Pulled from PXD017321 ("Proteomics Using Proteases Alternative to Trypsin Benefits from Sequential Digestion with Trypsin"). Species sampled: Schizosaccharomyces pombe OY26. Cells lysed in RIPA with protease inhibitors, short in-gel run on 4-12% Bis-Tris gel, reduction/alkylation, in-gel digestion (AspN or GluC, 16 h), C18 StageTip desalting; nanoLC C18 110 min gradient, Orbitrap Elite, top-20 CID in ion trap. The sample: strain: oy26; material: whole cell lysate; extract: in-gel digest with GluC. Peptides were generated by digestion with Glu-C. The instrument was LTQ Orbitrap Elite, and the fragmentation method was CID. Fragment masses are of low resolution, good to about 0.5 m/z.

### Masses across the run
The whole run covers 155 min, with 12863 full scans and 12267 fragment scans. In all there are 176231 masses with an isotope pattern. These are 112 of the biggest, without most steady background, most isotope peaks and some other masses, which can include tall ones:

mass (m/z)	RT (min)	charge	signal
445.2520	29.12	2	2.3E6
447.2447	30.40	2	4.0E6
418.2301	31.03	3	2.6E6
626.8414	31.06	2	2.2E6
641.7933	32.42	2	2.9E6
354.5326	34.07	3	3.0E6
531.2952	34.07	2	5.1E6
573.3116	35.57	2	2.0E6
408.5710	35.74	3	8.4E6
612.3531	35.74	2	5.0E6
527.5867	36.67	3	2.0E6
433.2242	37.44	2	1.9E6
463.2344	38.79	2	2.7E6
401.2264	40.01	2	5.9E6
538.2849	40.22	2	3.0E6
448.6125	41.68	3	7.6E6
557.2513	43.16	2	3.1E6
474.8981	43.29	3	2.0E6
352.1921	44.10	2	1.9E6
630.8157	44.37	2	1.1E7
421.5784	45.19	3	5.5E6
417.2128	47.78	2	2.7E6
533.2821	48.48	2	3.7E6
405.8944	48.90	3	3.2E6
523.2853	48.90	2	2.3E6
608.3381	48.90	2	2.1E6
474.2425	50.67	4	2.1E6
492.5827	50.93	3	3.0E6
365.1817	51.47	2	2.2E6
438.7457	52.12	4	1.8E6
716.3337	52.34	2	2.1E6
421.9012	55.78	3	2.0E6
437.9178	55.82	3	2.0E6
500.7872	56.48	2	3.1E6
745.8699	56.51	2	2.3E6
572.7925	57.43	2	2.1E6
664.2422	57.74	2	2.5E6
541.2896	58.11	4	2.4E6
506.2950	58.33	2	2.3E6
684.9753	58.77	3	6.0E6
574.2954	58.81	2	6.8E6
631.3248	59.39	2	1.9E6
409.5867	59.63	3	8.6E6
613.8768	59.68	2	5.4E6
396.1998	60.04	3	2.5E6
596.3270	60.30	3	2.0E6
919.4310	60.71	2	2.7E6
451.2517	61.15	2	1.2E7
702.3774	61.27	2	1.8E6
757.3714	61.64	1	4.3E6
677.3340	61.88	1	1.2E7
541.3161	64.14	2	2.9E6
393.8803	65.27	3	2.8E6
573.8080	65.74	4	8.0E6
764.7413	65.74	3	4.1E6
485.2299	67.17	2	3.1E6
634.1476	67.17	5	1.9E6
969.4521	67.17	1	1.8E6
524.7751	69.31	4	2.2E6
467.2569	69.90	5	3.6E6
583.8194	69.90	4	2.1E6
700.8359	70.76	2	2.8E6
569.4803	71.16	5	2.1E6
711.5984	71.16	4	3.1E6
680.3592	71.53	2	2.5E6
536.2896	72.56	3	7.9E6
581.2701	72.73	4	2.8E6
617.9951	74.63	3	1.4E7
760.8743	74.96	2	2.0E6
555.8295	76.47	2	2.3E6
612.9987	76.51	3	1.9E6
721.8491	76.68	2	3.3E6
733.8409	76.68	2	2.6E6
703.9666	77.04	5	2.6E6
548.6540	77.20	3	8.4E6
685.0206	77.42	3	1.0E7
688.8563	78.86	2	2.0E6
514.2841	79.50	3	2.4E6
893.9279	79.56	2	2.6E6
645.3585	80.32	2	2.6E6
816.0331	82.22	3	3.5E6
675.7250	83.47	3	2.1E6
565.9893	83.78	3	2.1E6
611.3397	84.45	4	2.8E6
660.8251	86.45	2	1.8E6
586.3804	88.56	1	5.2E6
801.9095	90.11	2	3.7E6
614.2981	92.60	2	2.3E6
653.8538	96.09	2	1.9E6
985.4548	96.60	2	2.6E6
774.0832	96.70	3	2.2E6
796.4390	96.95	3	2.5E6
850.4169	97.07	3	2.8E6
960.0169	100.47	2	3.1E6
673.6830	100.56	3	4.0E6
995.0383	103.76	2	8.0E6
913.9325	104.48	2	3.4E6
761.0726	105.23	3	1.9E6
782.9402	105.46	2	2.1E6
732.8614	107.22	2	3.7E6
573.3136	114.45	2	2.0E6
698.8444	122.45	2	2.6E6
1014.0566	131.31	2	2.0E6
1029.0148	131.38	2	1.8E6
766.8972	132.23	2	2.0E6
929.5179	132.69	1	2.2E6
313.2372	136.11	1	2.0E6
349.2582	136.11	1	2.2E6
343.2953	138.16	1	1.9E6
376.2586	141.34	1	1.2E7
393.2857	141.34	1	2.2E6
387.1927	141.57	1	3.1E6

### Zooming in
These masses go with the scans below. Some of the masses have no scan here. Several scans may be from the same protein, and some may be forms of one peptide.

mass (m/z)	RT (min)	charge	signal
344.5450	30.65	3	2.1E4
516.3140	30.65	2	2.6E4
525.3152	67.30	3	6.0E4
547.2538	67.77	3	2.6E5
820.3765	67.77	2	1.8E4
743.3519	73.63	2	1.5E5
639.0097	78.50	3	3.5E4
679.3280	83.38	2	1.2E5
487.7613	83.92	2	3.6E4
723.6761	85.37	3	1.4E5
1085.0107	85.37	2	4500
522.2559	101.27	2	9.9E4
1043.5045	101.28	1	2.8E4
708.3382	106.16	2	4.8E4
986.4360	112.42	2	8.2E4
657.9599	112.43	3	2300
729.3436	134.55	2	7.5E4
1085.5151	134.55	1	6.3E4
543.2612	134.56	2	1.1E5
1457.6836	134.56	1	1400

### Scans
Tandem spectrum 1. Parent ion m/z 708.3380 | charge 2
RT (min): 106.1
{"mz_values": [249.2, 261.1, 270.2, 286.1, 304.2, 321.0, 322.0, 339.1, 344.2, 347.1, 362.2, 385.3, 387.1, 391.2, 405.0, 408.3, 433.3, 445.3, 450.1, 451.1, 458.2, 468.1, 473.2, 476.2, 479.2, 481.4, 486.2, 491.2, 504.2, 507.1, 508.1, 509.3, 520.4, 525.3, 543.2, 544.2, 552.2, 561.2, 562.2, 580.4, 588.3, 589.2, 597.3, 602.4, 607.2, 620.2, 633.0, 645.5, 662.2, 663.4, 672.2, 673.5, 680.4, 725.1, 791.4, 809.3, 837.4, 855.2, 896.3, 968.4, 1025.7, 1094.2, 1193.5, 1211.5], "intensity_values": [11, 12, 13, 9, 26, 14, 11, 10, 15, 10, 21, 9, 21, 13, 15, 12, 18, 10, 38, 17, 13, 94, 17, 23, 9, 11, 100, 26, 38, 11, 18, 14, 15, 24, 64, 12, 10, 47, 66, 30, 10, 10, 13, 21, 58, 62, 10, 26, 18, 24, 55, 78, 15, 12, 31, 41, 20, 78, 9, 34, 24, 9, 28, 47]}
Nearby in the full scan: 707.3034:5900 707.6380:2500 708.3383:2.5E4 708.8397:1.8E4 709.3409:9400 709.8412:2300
Interpreted peaks:
304.2 → y3
391.2 → y4
607.2 → y6
855.2 → y8
968.4 → y9
561.2 → b5
809.3 → b7
896.3 → b8
1211.5 → b11
543.2 → b5-H2O
791.4 → b7-H2O
1193.5 → b11-H2O
Putative peptide: AQTFLFTSESVGE
Reliability: 99%
Source protein: S-adenosylmethionine synthase (sam1, O60198)

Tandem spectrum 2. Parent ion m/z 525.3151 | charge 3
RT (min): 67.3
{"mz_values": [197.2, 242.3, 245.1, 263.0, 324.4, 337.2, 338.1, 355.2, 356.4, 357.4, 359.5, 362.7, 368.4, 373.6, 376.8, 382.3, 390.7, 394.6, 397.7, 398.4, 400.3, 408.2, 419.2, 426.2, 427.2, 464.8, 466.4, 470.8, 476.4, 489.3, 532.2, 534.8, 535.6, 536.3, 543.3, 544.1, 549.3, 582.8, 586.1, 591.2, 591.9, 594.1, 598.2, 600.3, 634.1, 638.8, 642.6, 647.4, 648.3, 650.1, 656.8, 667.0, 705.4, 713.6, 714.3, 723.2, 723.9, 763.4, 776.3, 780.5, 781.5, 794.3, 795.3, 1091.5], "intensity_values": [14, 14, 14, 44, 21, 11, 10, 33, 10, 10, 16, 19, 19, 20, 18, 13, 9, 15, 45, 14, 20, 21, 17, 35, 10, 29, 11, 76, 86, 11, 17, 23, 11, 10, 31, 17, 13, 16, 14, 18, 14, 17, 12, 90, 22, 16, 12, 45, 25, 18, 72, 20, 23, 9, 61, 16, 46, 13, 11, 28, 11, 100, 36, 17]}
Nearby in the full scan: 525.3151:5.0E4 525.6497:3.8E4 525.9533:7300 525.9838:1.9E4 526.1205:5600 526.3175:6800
Interpreted peaks:
263.0 → y2
489.3 → y4
794.3 → y7
397.7 → y7++
1091.5 → y10
667.0 → y12++
723.9 → y13++
355.2 → b3
780.5 → b7
390.7 → b7++
543.3 → b10++
362.7 → b10+++
600.3 → b11++
656.8 → b12++
714.3 → b13++
476.4 → b13+++
337.2 → b3-H2O
647.4 → b12-H2O++
242.3 → b2 or b4++
356.4 → b3 13C
781.5 → b7 13C
795.3 → y7 13C
Putative peptide: KIIKPTVPAHLLDE
Reliability: 99%
Source protein: S-adenosylmethionine synthase (sam1, O60198)

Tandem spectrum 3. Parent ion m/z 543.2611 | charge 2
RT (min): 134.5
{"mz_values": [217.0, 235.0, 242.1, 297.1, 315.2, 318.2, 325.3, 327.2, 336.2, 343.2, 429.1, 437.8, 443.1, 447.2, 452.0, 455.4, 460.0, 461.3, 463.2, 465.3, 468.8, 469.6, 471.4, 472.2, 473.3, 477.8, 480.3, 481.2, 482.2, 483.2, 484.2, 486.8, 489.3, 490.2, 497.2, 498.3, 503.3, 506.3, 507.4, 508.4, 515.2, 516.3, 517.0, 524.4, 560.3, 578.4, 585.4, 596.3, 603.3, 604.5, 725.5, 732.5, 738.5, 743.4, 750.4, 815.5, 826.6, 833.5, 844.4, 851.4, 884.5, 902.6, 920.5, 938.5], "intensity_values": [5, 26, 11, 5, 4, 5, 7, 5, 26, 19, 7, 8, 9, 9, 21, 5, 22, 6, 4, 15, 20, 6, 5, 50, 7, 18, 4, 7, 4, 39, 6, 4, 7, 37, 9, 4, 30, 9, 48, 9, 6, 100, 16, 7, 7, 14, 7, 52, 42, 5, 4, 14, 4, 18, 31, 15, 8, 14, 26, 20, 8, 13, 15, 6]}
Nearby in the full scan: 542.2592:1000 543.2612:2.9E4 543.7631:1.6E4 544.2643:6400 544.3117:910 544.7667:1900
Interpreted peaks:
235.0 → y2
336.2 → y3
483.2 → y4
596.3 → y5
743.4 → y6
844.4 → y7
242.1 → b2
343.2 → b3
490.2 → b4
603.3 → b5
750.4 → b6
851.4 → b7
938.5 → b8
217.0 → y2-H2O
465.3 → y4-H2O
578.4 → y5-H2O
325.3 → b3-H2O
472.2 → b4-H2O
585.4 → b5-H2O
732.5 → b6-H2O
833.5 → b7-H2O
920.5 → b8-H2O
315.2 → a3
484.2 → y4 13C
604.5 → b5 13C
Putative peptide: [+42.0106]-AQTFLFTSE
Reliability: 99%
Source protein: S-adenosylmethionine synthase (sam1, O60198)

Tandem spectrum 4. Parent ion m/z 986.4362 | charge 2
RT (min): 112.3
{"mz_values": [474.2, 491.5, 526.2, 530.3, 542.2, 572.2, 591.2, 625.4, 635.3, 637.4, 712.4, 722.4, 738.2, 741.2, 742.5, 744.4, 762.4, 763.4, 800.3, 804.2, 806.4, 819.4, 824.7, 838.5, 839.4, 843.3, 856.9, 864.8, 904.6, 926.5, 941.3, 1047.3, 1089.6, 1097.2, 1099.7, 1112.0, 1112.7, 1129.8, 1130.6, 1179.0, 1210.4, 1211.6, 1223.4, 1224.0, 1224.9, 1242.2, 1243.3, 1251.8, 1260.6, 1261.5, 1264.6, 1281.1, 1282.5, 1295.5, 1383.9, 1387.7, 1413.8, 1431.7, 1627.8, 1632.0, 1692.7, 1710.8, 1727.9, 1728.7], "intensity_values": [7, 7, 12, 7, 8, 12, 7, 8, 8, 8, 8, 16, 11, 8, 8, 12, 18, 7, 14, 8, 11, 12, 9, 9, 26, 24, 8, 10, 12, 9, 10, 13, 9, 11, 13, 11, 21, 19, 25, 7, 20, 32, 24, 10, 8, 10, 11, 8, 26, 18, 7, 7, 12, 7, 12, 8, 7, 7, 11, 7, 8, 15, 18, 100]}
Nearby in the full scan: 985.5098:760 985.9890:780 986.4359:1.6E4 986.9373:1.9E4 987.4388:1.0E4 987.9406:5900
Interpreted peaks:
762.4 → y7
1129.8 → y10
1260.6 → y11
542.2 → b6
712.4 → b8
843.3 → b9
1047.3 → b11
1210.4 → b12
1727.9 → b17
572.2 → y5-H2O
744.4 → y7-H2O
1264.6 → b13-NH3
1710.8 → b17-NH3
763.4 → y7 13C
1261.5 → y11 13C
Putative peptide: LGAGDQGIMFGYATDETPE
Reliability: 90%
Source protein: S-adenosylmethionine synthase (sam1, O60198)

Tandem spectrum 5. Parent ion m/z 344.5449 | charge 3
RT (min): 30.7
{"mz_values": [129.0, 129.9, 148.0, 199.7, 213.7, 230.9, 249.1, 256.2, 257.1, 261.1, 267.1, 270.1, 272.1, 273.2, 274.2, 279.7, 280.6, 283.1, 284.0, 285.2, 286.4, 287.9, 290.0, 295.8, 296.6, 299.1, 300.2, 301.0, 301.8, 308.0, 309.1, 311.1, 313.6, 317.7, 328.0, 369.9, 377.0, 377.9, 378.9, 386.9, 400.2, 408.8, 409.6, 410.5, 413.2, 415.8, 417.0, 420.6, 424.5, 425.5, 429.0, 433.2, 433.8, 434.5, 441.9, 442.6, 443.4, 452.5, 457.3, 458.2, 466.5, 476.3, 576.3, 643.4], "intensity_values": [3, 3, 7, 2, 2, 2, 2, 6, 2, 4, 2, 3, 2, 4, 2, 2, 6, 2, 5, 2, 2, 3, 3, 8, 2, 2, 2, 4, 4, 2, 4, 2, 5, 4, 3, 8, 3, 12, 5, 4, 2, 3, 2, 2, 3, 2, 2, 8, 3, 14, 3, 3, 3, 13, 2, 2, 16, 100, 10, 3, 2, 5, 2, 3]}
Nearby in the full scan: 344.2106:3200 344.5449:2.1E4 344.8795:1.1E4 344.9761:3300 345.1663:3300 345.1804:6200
Interpreted peaks:
148.0 → y1
261.1 → y2
476.3 → y4
452.5 → y8++
Putative peptide: KSRAISKLE
Reliability: 99%
Source protein: NADH-cytochrome b5 reductase 1 (cbr1, O74557)

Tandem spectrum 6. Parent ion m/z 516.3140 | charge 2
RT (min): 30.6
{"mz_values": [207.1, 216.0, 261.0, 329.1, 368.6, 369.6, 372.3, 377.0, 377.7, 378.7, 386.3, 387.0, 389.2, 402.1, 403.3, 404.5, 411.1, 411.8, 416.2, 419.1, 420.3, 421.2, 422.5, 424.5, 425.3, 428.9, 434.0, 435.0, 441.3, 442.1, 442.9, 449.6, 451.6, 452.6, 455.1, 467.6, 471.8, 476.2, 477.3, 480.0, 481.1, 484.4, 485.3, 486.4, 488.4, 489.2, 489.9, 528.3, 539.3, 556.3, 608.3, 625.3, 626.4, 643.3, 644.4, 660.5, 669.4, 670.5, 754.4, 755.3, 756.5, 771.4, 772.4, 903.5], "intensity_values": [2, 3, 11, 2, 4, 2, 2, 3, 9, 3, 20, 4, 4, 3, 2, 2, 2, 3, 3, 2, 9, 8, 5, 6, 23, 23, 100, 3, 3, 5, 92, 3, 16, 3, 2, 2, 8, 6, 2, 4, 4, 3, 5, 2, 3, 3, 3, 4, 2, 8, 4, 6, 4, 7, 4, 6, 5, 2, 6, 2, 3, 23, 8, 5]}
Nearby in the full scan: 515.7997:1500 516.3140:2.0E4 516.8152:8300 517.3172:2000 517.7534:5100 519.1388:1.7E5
Interpreted peaks:
261.0 → y2
389.2 → y3
476.2 → y4
903.5 → y8
216.0 → b2
556.3 → b5
771.4 → b7
386.3 → b7++
442.9 → b8++
425.3 → b4-H2O
539.3 → b5-NH3
625.3 → b6-H2O
754.4 → b7-NH3
434.0 → b8-H2O++
528.3 → a5
477.3 → y4 13C
755.3 → b7-NH3 13C
772.4 → b7 13C
Putative peptide: KSRAISKLE
Reliability: 99%
Source protein: NADH-cytochrome b5 reductase 1 (cbr1, O74557)

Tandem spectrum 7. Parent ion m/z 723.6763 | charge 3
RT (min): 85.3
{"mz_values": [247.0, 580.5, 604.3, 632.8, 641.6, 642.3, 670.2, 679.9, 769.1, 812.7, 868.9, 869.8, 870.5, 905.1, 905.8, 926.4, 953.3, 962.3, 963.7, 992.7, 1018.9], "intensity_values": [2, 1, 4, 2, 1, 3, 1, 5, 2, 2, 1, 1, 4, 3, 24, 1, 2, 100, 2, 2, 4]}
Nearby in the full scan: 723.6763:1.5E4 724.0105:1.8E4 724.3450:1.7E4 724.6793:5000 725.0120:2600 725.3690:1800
Interpreted peaks:
247.0 → y2
769.1 → b14++
812.7 → b15++
905.8 → b17++
962.3 → b18++
1018.9 → b19++
Putative peptide: SVGEGHPDKIC[+57.0215]DQISDAILD
Reliability: 90%
Source protein: S-adenosylmethionine synthase (sam1, O60198)

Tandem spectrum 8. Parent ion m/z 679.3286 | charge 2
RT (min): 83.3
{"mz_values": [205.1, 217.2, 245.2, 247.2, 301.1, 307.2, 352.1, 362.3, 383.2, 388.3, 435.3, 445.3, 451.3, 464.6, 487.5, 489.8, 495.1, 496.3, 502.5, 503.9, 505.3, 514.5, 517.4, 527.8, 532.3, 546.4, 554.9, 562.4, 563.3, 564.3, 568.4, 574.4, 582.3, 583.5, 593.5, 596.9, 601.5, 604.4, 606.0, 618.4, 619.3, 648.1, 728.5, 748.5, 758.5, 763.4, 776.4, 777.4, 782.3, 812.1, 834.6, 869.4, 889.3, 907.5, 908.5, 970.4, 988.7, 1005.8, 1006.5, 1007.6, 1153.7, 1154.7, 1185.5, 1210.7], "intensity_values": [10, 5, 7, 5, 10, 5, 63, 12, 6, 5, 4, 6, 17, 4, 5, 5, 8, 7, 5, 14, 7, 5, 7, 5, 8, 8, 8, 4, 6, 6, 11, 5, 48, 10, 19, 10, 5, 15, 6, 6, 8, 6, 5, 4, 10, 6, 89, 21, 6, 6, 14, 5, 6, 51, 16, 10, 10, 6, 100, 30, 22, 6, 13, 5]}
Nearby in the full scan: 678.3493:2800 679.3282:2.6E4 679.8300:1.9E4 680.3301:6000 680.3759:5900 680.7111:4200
Interpreted peaks:
205.1 → y2
352.1 → y3
451.3 → y4
582.3 → y5
869.4 → y8
970.4 → y9
1185.5 → y11
593.5 → y11++
388.3 → b4
546.4 → b6
776.4 → b8
907.5 → b9
1006.5 → b10
503.9 → b10++
1153.7 → b11
1210.7 → b12
564.3 → y5-H2O
758.5 → b8-H2O
568.4 → b11-H2O++
596.9 → b12-H2O++
748.5 → a8
583.5 → y5 13C
777.4 → b8 13C
908.5 → b9 13C
1007.6 → b10 13C
1154.7 → b11 13C
Putative peptide: TASKTGMVMVFGE
Reliability: 99%
Source protein: S-adenosylmethionine synthase (sam1, O60198)

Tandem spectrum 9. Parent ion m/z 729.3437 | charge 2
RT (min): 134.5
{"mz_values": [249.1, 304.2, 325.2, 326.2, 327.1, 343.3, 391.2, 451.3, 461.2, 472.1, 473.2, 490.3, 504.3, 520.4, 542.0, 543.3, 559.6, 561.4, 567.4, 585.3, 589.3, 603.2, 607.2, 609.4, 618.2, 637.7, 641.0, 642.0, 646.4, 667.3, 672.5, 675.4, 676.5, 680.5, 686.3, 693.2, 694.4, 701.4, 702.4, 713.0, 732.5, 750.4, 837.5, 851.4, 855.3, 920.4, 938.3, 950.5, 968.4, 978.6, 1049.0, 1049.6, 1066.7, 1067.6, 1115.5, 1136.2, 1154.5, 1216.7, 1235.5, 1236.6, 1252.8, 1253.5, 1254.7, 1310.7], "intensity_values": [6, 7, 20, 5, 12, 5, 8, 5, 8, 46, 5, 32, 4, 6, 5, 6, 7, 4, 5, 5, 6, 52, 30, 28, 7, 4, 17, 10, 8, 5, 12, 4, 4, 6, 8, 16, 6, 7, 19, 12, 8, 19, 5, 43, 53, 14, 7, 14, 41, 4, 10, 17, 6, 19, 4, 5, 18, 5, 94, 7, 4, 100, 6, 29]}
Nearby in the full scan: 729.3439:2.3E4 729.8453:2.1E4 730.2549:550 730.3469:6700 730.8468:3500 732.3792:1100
Relative to scan 1, the neutral mass is about 42.01 Da heavier. Shared peaks include that scan's y3, y4, y6, y8 and y9. Shifted by that mass: scan 1's b5 to 603.2, b7 to 851.4, b8 to 938.3, b11 to 1253.5.
Interpreted peaks:
304.2 → y3
391.2 → y4
520.4 → y5
607.2 → y6
855.3 → y8
968.4 → y9
1115.5 → y10
1216.7 → y11
343.3 → b3
490.3 → b4
603.2 → b5
750.4 → b6
851.4 → b7
938.3 → b8
1067.6 → b9
1154.5 → b10
1253.5 → b11
1310.7 → b12
589.3 → y6-H2O
950.5 → y9-H2O
325.2 → b3-H2O
472.1 → b4-H2O
585.3 → b5-H2O
732.5 → b6-H2O
920.4 → b8-H2O
1049.6 → b9-H2O
1235.5 → b11-H2O
1254.7 → b11 13C
Putative peptide: [+42.0106]-AQTFLFTSESVGE
Reliability: 99%
Source protein: S-adenosylmethionine synthase (sam1, O60198)

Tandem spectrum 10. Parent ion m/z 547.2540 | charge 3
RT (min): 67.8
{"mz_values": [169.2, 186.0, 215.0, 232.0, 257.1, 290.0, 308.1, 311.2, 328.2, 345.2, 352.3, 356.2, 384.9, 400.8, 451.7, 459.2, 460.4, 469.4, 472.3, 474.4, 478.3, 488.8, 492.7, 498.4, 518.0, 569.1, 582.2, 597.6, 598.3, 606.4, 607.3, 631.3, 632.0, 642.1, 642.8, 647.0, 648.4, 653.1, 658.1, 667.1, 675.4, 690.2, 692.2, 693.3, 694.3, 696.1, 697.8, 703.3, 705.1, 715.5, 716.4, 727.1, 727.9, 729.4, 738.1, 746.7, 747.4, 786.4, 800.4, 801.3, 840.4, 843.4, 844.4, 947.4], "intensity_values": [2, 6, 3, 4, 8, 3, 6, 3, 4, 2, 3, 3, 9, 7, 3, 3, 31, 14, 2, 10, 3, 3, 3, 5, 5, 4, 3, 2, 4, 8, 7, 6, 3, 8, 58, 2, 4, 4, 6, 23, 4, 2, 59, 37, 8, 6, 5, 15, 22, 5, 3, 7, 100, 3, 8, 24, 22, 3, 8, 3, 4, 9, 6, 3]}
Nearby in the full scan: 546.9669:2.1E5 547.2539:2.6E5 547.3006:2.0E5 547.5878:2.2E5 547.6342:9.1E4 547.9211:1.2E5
Interpreted peaks:
308.1 → y2
478.3 → y4
606.4 → y5
693.3 → y6
840.4 → y7
469.4 → y8++
648.4 → y11++
705.1 → y12++
345.2 → b3
703.3 → b6
800.4 → b7
400.8 → b7++
947.4 → b8
474.4 → b8++
631.3 → b11++
667.1 → b12++
746.7 → b13++
290.0 → y2-H2O
460.4 → y8-H2O++
694.3 → y6 13C
801.3 → b7 13C
Putative peptide: AC[+57.0215]LKDDPFSKVAC[+57.0215]E
Reliability: 99%
Source protein: S-adenosylmethionine synthase (sam1, O60198)

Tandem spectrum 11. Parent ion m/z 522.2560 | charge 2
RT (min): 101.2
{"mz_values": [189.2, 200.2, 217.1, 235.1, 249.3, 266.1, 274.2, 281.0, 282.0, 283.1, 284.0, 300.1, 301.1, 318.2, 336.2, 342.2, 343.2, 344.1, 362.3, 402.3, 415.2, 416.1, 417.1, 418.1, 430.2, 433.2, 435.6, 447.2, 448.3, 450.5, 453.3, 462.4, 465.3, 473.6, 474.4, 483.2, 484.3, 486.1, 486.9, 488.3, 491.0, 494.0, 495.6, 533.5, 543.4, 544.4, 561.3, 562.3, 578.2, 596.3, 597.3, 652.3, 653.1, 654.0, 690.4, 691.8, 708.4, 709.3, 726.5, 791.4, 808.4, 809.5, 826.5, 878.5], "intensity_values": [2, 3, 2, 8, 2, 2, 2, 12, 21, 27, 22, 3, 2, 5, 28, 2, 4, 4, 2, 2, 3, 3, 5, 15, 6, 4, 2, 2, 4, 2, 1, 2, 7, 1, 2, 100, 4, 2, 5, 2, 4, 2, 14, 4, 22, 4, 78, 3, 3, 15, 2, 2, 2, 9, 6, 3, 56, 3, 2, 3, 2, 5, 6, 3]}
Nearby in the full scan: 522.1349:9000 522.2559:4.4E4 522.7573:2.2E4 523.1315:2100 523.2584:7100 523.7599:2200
Relative to scan 3, this peptide measures about 42.01 Da lighter. Recurring here: that scan's y2, y3, y4 and y5. Shifted by that mass: that scan's b2 to 200.2, b4 to 448.3, b5 to 561.3, b6 to 708.4, b7 to 809.5.
Interpreted peaks:
235.1 → y2
336.2 → y3
483.2 → y4
596.3 → y5
200.2 → b2
448.3 → b4
561.3 → b5
708.4 → b6
809.5 → b7
318.2 → y3-H2O
465.3 → y4-H2O
826.5 → y7-H2O
283.1 → b3-H2O
430.2 → b4-H2O
543.4 → b5-H2O
690.4 → b6-H2O
791.4 → b7-H2O
878.5 → b8-H2O
484.3 → y4 13C
562.3 → b5 13C
597.3 → y5 13C
709.3 → b6 13C
Putative peptide: AQTFLFTSE
Reliability: 99%
Source protein: S-adenosylmethionine synthase (sam1, O60198)

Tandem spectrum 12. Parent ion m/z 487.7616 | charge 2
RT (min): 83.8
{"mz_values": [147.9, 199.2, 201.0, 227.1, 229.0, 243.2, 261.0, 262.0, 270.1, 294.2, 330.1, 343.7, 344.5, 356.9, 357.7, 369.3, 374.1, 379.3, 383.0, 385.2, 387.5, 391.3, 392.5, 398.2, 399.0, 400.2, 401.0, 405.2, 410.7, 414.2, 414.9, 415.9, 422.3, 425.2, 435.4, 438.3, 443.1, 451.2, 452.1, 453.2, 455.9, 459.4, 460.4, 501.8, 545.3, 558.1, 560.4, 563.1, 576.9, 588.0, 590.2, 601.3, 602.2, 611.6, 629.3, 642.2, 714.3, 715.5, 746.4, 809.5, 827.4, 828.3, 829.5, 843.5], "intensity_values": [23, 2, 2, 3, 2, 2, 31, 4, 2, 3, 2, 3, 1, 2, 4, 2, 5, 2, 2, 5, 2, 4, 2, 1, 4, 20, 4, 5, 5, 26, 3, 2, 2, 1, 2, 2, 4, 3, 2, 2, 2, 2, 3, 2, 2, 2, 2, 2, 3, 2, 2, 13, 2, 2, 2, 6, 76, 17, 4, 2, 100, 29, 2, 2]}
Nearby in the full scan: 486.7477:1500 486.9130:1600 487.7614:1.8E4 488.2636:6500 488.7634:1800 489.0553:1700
Interpreted peaks:
147.9 → y1
261.0 → y2
374.1 → y3
746.4 → y6
385.2 → b3
601.3 → b5
714.3 → b6
827.4 → b7
414.2 → b7++
201.0 → a2
602.2 → b5 13C
715.5 → b6 13C
828.3 → b7 13C
Putative peptide: DLRSEILE
Reliability: 95%
Source protein: S-adenosylmethionine synthase (sam1, O60198)

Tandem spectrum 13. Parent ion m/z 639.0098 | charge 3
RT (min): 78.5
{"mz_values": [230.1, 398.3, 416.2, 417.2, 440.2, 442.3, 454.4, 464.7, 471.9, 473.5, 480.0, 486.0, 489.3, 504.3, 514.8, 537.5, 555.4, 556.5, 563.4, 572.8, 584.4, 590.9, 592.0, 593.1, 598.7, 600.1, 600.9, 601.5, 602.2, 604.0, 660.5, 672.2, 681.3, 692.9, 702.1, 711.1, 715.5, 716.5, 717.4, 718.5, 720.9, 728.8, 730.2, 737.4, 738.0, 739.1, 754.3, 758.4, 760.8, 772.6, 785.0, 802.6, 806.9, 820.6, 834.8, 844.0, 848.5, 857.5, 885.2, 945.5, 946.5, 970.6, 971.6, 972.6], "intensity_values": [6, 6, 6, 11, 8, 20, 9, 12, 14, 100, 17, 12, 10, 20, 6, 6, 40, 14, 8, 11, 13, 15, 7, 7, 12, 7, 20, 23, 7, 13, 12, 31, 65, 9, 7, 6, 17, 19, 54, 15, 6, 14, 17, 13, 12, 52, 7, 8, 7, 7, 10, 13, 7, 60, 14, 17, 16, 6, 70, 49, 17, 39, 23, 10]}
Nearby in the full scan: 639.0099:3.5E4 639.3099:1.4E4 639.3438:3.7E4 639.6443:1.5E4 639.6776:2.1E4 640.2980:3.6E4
Interpreted peaks:
417.2 → y3
504.3 → y4
717.4 → y6
848.5 → y7
945.5 → y8
473.5 → y8++
600.9 → y11++
681.3 → y12++
737.4 → y13++
230.1 → b2
442.3 → b4
555.4 → b5
715.5 → b6
772.6 → b7
970.6 → b9
486.0 → b9++
514.8 → y9-H2O++
785.0 → y14-H2O++
537.5 → b5-H2O
590.9 → b11-H2O++
556.5 → b5 13C
718.5 → y6 13C
946.5 → y8 13C
971.6 → b9 13C
Putative peptide: TKVLIC[+57.0215]GPTPMVNSLRE
Reliability: 99%
Source protein: NADH-cytochrome b5 reductase 1 (cbr1, O74557)

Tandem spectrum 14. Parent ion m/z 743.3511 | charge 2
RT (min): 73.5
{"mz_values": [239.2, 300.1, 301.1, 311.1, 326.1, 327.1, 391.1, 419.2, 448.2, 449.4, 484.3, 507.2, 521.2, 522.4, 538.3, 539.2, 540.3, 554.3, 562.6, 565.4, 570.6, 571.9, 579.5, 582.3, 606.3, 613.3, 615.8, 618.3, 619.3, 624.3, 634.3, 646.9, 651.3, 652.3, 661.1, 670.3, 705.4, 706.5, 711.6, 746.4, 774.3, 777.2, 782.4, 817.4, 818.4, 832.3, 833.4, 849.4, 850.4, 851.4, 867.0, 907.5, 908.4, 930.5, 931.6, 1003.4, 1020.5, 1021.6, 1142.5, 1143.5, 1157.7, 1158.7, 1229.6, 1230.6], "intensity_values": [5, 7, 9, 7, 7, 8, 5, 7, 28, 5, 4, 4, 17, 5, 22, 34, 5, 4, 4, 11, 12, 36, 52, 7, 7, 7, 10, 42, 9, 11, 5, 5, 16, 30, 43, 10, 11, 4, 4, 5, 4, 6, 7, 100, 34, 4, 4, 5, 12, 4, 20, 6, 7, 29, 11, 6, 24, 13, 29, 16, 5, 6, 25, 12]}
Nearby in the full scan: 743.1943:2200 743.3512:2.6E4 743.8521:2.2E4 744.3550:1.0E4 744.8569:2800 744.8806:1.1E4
Interpreted peaks:
311.1 → y2
448.2 → y3
618.3 → y5
746.4 → y6
817.4 → y7
930.5 → y8
1142.5 → y10
571.9 → y10++
1229.6 → y11
615.8 → y11++
239.2 → b2-H2O
326.1 → b3-H2O
327.1 → b3-NH3
538.3 → b5-H2O
539.2 → b5-NH3
651.3 → b6-H2O
652.3 → b6-NH3
850.4 → b8-H2O
907.5 → b9-H2O
908.4 → b9-NH3
1020.5 → b10-H2O
1157.7 → b11-H2O
1158.7 → b11-NH3
579.5 → b11-H2O++
449.4 → y3 13C
540.3 → b5-NH3 13C
619.3 → y5 13C
818.4 → y7 13C
931.6 → y8 13C
1021.6 → b10-H2O 13C
1143.5 → y10 13C
1230.6 → y11 13C
Putative peptide: QQSPDIAQGLHYE
Reliability: 99%
Source protein: S-adenosylmethionine synthase (sam1, O60198)

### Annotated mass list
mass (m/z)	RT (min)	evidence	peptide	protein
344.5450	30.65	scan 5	KSRAISKLE	cbr1
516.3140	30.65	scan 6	KSRAISKLE	cbr1
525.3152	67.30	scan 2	KIIKPTVPAHLLDE	sam1
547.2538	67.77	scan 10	AC[+57.0215]LKDDPFSKVAC[+57.0215]E	sam1
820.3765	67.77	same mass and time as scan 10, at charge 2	AC[+57.0215]LKDDPFSKVAC[+57.0215]E	sam1
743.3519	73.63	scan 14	QQSPDIAQGLHYE	sam1
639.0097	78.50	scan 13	TKVLIC[+57.0215]GPTPMVNSLRE	cbr1
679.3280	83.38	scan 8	TASKTGMVMVFGE	sam1
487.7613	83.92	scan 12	DLRSEILE	sam1
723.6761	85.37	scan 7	SVGEGHPDKIC[+57.0215]DQISDAILD	sam1
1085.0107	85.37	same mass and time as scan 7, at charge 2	SVGEGHPDKIC[+57.0215]DQISDAILD	sam1
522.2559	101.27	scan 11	AQTFLFTSE	sam1
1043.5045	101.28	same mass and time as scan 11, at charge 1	AQTFLFTSE	sam1
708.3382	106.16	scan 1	AQTFLFTSESVGE	sam1
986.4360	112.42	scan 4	LGAGDQGIMFGYATDETPE	sam1
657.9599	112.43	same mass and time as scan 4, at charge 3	LGAGDQGIMFGYATDETPE	sam1
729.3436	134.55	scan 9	[+42.0106]-AQTFLFTSESVGE	sam1
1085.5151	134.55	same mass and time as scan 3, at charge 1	[+42.0106]-AQTFLFTSE	sam1
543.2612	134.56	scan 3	[+42.0106]-AQTFLFTSE	sam1
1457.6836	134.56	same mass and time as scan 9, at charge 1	[+42.0106]-AQTFLFTSESVGE	sam1

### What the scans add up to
- Scans 1, 2, 3, 4, 7, 8, 9, 10, 11, 12 and 14: 9 peptides of S-adenosylmethionine synthase (sam1, O60198). These scans cover residues 2-57, 99-111, 117-135 and 204-225 of its 382 residues.
- Scans 5, 6 and 13: 2 peptides of NADH-cytochrome b5 reductase 1 (cbr1, O74557). These scans cover residues 262-278 and 287-295 of its 301 residues.